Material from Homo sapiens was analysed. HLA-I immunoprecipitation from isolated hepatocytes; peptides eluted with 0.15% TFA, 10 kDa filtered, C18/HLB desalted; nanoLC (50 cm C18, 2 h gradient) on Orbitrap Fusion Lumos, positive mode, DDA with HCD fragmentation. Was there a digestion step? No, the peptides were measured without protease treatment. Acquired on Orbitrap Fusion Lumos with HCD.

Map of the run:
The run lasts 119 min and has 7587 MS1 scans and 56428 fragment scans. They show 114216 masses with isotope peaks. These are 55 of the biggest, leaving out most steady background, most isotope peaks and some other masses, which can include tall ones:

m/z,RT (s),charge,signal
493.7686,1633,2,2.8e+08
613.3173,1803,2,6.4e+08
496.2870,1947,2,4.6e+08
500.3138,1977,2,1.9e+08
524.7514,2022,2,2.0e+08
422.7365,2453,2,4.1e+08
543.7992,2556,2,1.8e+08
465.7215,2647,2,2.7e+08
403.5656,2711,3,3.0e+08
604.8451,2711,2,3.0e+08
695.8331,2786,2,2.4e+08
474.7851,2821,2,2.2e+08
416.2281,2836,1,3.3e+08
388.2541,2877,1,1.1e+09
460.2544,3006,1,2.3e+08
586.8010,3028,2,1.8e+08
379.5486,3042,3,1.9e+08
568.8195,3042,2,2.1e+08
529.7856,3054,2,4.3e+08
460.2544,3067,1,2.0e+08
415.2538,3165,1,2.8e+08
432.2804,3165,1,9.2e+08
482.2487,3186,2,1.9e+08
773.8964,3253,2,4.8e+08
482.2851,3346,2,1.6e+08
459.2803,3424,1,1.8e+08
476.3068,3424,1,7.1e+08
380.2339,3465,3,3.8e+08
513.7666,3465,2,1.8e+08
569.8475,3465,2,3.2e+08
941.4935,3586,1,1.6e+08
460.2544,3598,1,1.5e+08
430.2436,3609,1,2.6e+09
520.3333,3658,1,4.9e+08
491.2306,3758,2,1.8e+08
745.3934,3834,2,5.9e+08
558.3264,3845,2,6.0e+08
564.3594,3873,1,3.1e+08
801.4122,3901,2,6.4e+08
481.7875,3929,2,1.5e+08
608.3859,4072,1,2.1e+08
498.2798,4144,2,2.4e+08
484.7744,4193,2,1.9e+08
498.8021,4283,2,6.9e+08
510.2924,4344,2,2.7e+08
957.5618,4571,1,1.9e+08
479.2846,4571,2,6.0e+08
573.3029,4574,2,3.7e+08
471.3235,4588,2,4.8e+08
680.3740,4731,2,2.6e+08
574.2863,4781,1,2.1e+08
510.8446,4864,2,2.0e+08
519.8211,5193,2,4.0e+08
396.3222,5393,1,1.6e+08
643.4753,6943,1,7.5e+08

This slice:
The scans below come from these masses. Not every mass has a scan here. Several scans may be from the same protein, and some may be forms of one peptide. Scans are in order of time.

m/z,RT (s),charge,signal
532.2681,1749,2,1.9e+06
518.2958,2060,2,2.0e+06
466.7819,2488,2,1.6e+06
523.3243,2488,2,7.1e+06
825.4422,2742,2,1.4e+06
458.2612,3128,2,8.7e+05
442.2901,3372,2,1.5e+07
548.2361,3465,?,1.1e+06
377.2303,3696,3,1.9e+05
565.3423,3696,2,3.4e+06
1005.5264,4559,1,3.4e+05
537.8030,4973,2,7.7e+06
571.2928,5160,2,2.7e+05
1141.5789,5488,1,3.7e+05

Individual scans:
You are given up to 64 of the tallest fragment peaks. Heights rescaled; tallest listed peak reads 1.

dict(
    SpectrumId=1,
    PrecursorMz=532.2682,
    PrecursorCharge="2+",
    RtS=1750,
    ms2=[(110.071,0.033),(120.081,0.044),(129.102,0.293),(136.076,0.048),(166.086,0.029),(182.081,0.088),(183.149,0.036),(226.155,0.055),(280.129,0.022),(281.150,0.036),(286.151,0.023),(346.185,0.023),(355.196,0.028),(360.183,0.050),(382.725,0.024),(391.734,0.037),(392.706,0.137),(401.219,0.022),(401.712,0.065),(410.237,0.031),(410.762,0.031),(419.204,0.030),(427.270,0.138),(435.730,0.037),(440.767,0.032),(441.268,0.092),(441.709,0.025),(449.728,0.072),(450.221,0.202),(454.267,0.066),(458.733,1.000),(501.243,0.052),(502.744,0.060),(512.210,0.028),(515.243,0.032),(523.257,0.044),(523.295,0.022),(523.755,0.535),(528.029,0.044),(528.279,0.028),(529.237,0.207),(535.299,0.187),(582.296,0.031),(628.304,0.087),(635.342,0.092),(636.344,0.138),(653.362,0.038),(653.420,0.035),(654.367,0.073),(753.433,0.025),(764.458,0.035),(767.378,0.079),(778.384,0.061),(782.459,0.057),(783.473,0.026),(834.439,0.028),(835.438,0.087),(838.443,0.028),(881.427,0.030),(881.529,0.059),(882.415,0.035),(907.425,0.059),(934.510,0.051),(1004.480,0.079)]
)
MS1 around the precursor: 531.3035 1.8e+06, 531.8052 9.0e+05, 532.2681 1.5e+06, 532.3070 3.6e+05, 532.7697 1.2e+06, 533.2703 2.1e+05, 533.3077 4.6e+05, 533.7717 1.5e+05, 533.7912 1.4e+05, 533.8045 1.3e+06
Ranking:
* RENEVRNF | almost certain, 99%
Peak assignments: precursor-NH3++ (523.755); b4 (529.237); y4 (535.299); b6++ (392.706); b5 (628.304); b6-NH3 (767.378); b7++ (449.728); y6 (778.384); y7 (907.425); a4 (501.243); precursor-H2O++ (523.257); imm. F (120.081); y3-NH3 (419.204); b7-NH3 (881.427); y1 (166.086); b4-NH3 (512.210); b2 (286.151); y2 (280.129)

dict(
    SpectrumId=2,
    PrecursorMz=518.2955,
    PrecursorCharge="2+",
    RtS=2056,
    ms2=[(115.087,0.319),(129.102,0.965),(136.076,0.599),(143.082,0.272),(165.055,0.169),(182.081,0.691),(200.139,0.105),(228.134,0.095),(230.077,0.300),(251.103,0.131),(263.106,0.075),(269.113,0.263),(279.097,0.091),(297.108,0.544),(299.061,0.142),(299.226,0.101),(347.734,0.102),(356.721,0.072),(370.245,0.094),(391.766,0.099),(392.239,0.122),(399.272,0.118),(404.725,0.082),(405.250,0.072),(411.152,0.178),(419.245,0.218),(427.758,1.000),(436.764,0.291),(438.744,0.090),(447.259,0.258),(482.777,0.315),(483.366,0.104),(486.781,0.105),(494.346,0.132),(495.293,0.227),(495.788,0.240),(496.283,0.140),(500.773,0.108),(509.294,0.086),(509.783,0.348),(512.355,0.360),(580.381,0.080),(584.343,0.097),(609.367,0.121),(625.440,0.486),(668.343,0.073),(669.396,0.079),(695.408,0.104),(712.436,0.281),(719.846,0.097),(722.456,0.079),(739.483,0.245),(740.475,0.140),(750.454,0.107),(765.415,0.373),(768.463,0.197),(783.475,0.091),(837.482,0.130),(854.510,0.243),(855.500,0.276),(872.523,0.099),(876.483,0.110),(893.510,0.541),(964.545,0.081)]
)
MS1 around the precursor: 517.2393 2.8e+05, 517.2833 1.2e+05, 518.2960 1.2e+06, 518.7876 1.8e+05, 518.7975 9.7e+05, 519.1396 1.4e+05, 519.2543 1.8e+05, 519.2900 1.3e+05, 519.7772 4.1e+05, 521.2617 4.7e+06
Ranking:
* AAKKLINDY | almost certain, 99%
Peak assignments: b8++ (427.758); y1 (182.081); imm. Y (136.076); y2 (297.108); y7 (893.510); b6 (625.440); y6 (765.415); b5 (512.355); precursor-NH3++ (509.783); a2 (115.087); y8++ (482.777); internal-ND (230.077); b2 (143.082); y7++ (447.259); b7 (739.483); b8 (854.510); b8-NH3++ (419.245); y3 (411.152); b5-H2O (494.346); b8-NH3 (837.482); b4 (399.272); y7-NH3 (876.483); b4++ (200.139); internal-KKLI (483.366); internal-IN (228.134); b7++ (370.245); y2-H2O (279.097); y7-NH3++ (438.744); precursor-H2O++ (509.294); y8 (964.545); b7-NH3 (722.456)

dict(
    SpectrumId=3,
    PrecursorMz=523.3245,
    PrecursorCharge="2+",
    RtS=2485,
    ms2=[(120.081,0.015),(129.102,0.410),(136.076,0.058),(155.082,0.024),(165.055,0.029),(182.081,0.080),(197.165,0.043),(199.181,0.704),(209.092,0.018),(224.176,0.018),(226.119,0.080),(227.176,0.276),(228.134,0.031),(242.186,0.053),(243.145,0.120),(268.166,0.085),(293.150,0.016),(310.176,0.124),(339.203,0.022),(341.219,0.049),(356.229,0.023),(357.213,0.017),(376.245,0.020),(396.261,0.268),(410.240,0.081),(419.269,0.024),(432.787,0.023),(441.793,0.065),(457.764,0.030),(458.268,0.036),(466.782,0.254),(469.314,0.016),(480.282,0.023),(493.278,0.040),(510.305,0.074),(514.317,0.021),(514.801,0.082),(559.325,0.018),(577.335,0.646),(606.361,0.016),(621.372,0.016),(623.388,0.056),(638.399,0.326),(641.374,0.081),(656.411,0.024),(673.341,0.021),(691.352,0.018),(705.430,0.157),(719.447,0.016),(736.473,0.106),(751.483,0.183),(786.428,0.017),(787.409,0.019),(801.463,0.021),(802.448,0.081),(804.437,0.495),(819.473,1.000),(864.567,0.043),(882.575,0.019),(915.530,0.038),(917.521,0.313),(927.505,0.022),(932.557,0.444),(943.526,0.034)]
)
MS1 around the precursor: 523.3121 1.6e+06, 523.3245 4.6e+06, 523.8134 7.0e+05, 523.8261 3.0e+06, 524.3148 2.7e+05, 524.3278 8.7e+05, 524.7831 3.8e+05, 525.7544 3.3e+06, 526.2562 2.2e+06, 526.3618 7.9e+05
Ranking:
* ILNKPGLKY | highly likely, 85%
* LLNKPGLKY | less likely, 15%
Peak assignments (top candidate): y7 (819.473); a2 (199.181); y5 (577.335); y8 (932.557); b2 (227.176); internal-KPGL (396.261); y8++ (466.782); y6 (705.430); y2 (310.176); internal-NK (243.145); b7 (736.473); internal-PGL (268.166); y7++ (410.240); y7-NH3 (802.448); y1 (182.081); imm. Y (136.076); b6 (623.388); b3 (341.219); b8 (864.567); y8-NH3 (915.530); y8-NH3++ (458.268); internal-LN (228.134); internal-PG (155.082); internal-LNK (356.229); b8++ (432.787); y4 (480.282); precursor-H2O++ (514.317); b4 (469.314); b6-NH3 (606.361); b7-NH3 (719.447); y2-NH3 (293.150)
Likely interfering peptide: KLYGRAPQL (2+, m/z 523.31): b2 (242.186); y3 (357.213); y6 (641.374); y7 (804.437); y8 (917.521)

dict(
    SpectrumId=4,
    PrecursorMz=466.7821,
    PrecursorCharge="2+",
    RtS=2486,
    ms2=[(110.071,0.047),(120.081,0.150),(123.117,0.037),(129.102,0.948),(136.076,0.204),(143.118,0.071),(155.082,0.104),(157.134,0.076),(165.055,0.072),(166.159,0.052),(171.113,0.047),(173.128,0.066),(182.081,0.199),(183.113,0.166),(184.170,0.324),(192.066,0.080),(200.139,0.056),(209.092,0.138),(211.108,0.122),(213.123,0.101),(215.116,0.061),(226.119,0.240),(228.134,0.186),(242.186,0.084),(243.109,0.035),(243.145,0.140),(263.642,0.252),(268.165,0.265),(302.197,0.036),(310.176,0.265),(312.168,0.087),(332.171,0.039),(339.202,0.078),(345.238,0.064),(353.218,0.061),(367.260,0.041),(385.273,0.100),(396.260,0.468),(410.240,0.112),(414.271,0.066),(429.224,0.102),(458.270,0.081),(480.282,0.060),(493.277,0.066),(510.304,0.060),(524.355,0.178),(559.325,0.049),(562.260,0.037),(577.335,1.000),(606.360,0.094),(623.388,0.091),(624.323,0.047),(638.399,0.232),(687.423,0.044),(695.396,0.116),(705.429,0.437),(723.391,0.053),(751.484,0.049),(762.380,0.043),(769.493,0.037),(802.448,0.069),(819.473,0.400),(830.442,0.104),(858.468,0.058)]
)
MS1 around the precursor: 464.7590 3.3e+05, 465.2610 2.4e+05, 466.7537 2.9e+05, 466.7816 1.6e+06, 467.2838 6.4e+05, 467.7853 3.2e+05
Relative to scan 3, the neutral mass is about 113.08 Da lighter. Recurring here: that scan's y1, y2, y4, y5, y6, y7 and y7++. Moved by the same mass: that scan's b3 to 228.134 (b2 here), b6 to 510.304 (b5 here), b7 to 623.388 (b6 here), b8 to 751.484 (b7 here).
Ranking:
* LNKPGLKY | almost certain, 99%
Peak assignments: y5 (577.335); internal-KPGL (396.260); y6 (705.429); y7 (819.473); internal-PGL (268.165); y2 (310.176); imm. Y (136.076); y1 (182.081); b2 (228.134); b2-NH3 (211.108); y7++ (410.240); b6-NH3 (606.360); b6 (623.388); precursor-NH3++ (458.270); b3-NH3 (339.202); y7-NH3 (802.448); b5-NH3 (493.277); y6++ (353.218); y4 (480.282); b5 (510.304); a2 (200.139); b7 (751.484)

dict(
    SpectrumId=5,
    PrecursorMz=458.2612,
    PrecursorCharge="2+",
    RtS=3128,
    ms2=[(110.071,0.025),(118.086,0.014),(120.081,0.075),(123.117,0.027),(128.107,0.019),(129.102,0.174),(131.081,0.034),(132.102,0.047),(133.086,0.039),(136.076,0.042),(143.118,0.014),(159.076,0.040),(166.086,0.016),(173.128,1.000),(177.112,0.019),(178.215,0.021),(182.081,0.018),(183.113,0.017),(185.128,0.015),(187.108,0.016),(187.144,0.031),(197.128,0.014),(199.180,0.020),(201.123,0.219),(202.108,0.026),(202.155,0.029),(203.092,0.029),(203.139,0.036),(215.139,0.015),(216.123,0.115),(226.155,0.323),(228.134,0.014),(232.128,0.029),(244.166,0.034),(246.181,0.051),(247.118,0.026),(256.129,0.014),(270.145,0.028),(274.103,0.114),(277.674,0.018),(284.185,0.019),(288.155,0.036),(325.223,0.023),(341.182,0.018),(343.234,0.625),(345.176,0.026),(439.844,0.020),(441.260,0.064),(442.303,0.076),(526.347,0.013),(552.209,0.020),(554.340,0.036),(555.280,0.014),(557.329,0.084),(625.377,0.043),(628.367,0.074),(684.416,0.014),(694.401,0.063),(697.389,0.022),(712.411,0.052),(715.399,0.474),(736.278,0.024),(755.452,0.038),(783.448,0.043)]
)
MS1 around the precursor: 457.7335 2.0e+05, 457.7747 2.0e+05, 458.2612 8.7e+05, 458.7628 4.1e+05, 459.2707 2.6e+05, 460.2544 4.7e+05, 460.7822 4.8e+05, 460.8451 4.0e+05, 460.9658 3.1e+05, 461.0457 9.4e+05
Ranking:
* SLSADVPKV | almost certain, 99%
Peak assignments: a2 (173.128); y3 (343.234); y7 (715.399); internal-PK (226.155); b2 (201.123); internal-SAD (274.103); y5 (557.329); y4 (442.303); y6 (628.367); y2 (246.181); internal-SA (159.076); b3 (288.155); internal-SA-CO (131.081); b3-H2O (270.145); y3-H2O (325.223); y7-H2O (697.389); b4-H2O (341.182); b2-H2O (183.113); y1 (118.086); internal-VP (197.128); b6-H2O (555.280)

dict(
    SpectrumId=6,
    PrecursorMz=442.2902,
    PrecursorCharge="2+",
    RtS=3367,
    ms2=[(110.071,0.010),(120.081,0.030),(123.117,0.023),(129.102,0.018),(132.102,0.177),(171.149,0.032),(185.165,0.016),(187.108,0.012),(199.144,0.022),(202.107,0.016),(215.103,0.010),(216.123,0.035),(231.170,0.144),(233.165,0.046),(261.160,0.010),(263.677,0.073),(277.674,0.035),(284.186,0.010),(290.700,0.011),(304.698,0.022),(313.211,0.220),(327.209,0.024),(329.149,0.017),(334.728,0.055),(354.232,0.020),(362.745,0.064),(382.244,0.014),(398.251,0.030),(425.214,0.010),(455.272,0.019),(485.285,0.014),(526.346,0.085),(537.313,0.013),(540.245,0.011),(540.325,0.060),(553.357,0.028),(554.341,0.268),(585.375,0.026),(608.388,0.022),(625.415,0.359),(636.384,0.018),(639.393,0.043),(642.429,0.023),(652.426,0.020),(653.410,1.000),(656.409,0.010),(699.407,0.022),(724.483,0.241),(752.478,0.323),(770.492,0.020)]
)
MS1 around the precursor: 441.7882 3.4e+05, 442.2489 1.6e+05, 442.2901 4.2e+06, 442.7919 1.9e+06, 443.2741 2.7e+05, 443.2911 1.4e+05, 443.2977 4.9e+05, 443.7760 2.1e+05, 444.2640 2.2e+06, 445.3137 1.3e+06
Ranking:
* LQRGVVVL | more likely than not, 75%
* IQRGVVVI | less likely, 20%
Peak assignments (top candidate): b6 (653.410); a6 (625.415); b7 (752.478); b5 (554.341); a7 (724.483); y1 (132.102); y2 (231.170); a5 (526.346); b5++ (277.674); internal-VV-CO (171.149); b3 (398.251); b6++ (327.209); y6 (642.429); internal-VV (199.144); y7 (770.492); b4 (455.272); b6-NH3 (636.384); b5-NH3 (537.313)

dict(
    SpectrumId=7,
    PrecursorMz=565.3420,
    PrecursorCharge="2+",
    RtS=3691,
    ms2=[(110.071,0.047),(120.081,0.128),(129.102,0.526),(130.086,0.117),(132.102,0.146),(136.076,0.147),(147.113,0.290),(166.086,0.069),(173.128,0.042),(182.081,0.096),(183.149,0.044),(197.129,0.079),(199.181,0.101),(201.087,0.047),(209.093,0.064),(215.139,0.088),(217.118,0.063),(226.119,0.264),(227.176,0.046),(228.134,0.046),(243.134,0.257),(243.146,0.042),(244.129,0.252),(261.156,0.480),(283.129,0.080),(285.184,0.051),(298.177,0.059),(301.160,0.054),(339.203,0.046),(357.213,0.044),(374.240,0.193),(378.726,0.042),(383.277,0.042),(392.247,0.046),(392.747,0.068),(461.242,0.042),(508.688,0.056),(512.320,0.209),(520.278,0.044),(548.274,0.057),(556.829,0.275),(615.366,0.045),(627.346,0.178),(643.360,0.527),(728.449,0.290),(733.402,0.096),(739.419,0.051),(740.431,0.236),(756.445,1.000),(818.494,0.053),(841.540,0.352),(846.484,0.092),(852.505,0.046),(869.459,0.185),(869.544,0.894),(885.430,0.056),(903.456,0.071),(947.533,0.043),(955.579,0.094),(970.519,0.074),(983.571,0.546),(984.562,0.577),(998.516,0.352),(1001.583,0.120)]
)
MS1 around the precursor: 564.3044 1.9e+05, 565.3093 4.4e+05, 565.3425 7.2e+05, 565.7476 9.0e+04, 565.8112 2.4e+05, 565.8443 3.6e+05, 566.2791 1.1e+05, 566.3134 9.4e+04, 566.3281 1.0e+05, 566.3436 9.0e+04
Ranking:
* RLLEMILNK | almost certain, 99%
Peak assignments: b6 (756.445); b8 (983.571); b5 (643.360); y1-H2O (129.102); y2 (261.156); y1 (147.113); a6 (728.449); precursor-NH3++ (556.829); internal-LE (243.134); y2-NH3 (244.129); b4 (512.320); y3 (374.240); y1-NH3 (130.086); internal-LL-CO (199.181); a8 (955.579); internal-LE-CO (215.139); b6-NH3 (739.419); internal-LN (228.134); internal-LL (227.176); b7-NH3 (852.505); a5 (615.366); y3-NH3 (357.213); b6++ (378.726); b3 (383.277); y2-H2O (243.146)

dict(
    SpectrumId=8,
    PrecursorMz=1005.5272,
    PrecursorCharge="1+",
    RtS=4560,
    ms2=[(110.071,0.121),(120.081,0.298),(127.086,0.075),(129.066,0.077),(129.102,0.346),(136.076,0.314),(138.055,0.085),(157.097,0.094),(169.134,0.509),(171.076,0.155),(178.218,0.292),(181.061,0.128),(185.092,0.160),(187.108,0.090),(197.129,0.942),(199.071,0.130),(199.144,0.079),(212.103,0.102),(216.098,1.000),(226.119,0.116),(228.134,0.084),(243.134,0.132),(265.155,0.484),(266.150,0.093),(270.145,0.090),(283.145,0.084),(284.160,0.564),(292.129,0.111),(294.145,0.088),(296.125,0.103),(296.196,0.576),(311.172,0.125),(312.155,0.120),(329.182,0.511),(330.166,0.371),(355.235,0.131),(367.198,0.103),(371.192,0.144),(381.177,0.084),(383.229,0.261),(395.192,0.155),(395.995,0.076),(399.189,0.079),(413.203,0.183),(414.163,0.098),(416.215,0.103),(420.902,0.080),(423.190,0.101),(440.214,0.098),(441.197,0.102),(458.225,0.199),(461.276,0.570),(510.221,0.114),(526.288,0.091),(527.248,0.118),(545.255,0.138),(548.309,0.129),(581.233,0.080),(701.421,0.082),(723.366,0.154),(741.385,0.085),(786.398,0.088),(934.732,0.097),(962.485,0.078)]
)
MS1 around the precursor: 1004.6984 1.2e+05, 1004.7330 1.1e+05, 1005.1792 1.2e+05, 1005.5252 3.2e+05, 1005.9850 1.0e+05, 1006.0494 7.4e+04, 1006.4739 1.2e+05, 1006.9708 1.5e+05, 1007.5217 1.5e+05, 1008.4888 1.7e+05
Ranking:
* SQLESPVVF | almost certain, 99%
Peak assignments: b2 (216.098); internal-PVV (296.196); y4 (461.276); internal-SPV (284.160); b3 (329.182); y2 (265.155); internal-LES (330.166); imm. F (120.081); internal-SPVV (383.229); b4 (458.225); internal-ESPV (413.203); b7-H2O (723.366); internal-QLE (371.192); b5 (545.255); y5 (548.309); internal-LES-H2O (312.155); b5-H2O (527.248); b4-NH3 (441.197); b4-H2O (440.214); internal-SPV-H2O (266.150)

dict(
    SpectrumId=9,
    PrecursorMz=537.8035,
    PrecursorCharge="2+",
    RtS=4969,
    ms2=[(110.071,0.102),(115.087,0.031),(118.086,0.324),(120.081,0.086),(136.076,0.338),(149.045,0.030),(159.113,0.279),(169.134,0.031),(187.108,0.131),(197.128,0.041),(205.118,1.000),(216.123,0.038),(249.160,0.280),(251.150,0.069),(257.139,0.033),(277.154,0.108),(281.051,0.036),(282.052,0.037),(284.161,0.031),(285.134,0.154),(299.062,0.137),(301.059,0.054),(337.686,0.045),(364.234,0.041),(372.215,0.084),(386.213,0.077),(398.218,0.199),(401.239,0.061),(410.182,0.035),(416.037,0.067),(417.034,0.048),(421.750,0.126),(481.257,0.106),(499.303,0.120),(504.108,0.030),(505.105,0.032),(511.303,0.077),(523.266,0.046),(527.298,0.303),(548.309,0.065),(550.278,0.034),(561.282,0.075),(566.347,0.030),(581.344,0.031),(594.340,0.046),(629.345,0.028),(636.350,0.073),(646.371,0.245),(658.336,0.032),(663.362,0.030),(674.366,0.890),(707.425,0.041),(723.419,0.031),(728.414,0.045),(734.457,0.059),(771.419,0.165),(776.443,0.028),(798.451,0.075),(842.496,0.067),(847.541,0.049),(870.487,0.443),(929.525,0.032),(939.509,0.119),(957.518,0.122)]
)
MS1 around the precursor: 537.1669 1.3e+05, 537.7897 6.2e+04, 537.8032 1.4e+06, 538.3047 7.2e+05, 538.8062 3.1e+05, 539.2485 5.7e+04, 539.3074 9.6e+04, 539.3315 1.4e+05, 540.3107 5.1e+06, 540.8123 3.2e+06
Ranking:
* YLIHFPVSV | almost certain, 99%
Peak assignments: y2 (205.118); b5 (674.366); b7 (870.487); imm. Y (136.076); y1 (118.086); b4 (527.298); a2 (249.160); a5 (646.371); internal-IHF (398.218); b6 (771.419); internal-HF (285.134); y2-H2O (187.108); b8 (957.518); a4 (499.303); b8-H2O (939.509); b2 (277.154); internal-HFPV (481.257); imm. H (110.071); imm. F (120.081); internal-LIHF (511.303); b6++ (386.213); y7 (798.451); internal-IH (251.150); a7 (842.496); y5 (548.309); y4 (401.239); b5++ (337.686); internal-LIH (364.234); internal-PV (197.128); internal-HF-CO (257.139); a8 (929.525); internal-PV-CO (169.134); internal-PVS (284.161)

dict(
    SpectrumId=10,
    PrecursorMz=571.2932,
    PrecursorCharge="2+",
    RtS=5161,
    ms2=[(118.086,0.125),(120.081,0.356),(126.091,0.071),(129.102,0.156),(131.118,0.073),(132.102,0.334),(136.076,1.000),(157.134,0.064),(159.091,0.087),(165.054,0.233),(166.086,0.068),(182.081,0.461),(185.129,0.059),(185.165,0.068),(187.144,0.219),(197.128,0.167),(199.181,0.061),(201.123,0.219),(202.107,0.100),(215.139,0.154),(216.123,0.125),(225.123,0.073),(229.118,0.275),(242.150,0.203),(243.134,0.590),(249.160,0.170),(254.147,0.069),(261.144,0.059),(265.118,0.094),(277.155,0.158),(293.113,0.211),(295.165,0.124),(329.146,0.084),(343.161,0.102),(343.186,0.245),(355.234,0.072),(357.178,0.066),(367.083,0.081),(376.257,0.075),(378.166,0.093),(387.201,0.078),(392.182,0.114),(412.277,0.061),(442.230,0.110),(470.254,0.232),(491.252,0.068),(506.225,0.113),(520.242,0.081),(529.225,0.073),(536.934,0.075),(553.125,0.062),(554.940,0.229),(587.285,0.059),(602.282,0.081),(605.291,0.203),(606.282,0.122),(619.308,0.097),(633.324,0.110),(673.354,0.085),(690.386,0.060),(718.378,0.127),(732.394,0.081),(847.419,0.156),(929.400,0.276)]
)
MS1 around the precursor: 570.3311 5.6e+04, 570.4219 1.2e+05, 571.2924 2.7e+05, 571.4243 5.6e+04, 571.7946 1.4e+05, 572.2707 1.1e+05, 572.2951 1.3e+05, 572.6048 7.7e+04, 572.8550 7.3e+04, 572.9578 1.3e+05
Ranking:
* LQLDYVDLY | almost certain, 99%
Peak assignments: imm. Y (136.076); y1 (182.081); b2 (242.150); y2-H2O (277.155); b7 (847.419); y2 (295.165); y3-H2O (392.182); b5 (633.324); internal-DYV (378.166); b6 (732.394); internal-QLDY (520.242); b2-NH3 (225.123); b3 (355.234); y4-H2O (491.252); internal-QLD (357.178)

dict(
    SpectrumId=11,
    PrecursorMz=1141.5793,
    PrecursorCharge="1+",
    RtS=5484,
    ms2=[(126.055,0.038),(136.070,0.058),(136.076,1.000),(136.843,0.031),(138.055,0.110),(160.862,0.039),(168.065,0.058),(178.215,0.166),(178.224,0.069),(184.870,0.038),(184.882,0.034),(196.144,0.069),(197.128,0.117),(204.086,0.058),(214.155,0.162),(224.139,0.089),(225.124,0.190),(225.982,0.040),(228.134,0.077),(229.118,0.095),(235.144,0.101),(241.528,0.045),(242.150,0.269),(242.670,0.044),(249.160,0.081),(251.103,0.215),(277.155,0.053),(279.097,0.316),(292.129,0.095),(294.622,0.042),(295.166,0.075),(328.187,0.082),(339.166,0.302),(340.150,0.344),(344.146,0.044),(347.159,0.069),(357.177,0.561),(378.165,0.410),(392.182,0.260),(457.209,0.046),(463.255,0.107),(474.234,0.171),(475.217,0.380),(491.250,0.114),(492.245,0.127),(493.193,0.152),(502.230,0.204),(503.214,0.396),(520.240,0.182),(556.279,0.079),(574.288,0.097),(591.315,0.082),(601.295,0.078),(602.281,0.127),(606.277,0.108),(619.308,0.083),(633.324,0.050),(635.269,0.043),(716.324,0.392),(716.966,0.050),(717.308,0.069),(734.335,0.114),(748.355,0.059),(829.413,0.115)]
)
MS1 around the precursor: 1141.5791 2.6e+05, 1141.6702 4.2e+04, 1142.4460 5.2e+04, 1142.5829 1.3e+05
Ranking:
* QLDYVDLYL | more likely than not, 75%
* QLDYVDLYI | less likely, 20%
Peak assignments (top candidate): imm. Y (136.076); b3 (357.177); internal-DYV (378.165); b4-NH3 (503.214); b6-H2O (716.324); internal-DY (279.097); b2 (242.150); internal-LDY (392.182); internal-DY-CO (251.103); b4-H2O (502.230); b4 (520.240); a2 (214.155); internal-DYVD (493.193); a4 (492.245); b5-NH3 (602.281); b7-H2O (829.413); b6 (734.335); internal-LDYV (491.250); internal-LD (229.118); b5 (619.308); a5 (591.315); internal-VDL (328.187); b5-H2O (601.295); y2 (295.166); b6-NH3 (717.308); y2-H2O (277.155)

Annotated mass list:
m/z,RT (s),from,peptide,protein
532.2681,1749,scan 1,RENEVRNF,ETNK2
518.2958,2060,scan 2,AAKKLINDY,SERPINA3
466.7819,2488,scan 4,LNKPGLKY,AKR1C2 (or a close relative)
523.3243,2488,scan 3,ILNKPGLKY,AKR1C2 (or a close relative)
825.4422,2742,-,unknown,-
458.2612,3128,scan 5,SLSADVPKV,ETNK2
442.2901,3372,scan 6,LQRGVVVL (I or L uncertain),AKR1C2 (or a close relative)
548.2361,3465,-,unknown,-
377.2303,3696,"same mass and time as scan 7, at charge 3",RLLEMILNK,AKR1C2
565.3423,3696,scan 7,RLLEMILNK,AKR1C2
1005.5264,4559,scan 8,SQLESPVVF,ETNK2
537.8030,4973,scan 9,YLIHFPVSV,AKR1C2 (or a close relative)
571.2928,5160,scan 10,LQLDYVDLY,AKR1C2 (or a close relative)
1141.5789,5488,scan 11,QLDYVDLYL (I or L uncertain),AKR1C2 (or a close relative)

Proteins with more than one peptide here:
- Scans 1, 5 and 8: 3 peptides of Ethanolamine kinase 2 (ETNK2, Q9NVF9). These scans cover residues 124-131, 214-222 and 237-245 of its 386 residues.
- Scans 3, 4, 6, 7, 9, 10 and 11: 7 peptides of Aldo-keto reductase family 1 member C2 (AKR1C2, P52895). These scans cover residues 106-122, 171-184 and 261-268 of its 323 residues. 6 of the peptides could also come from a close relative.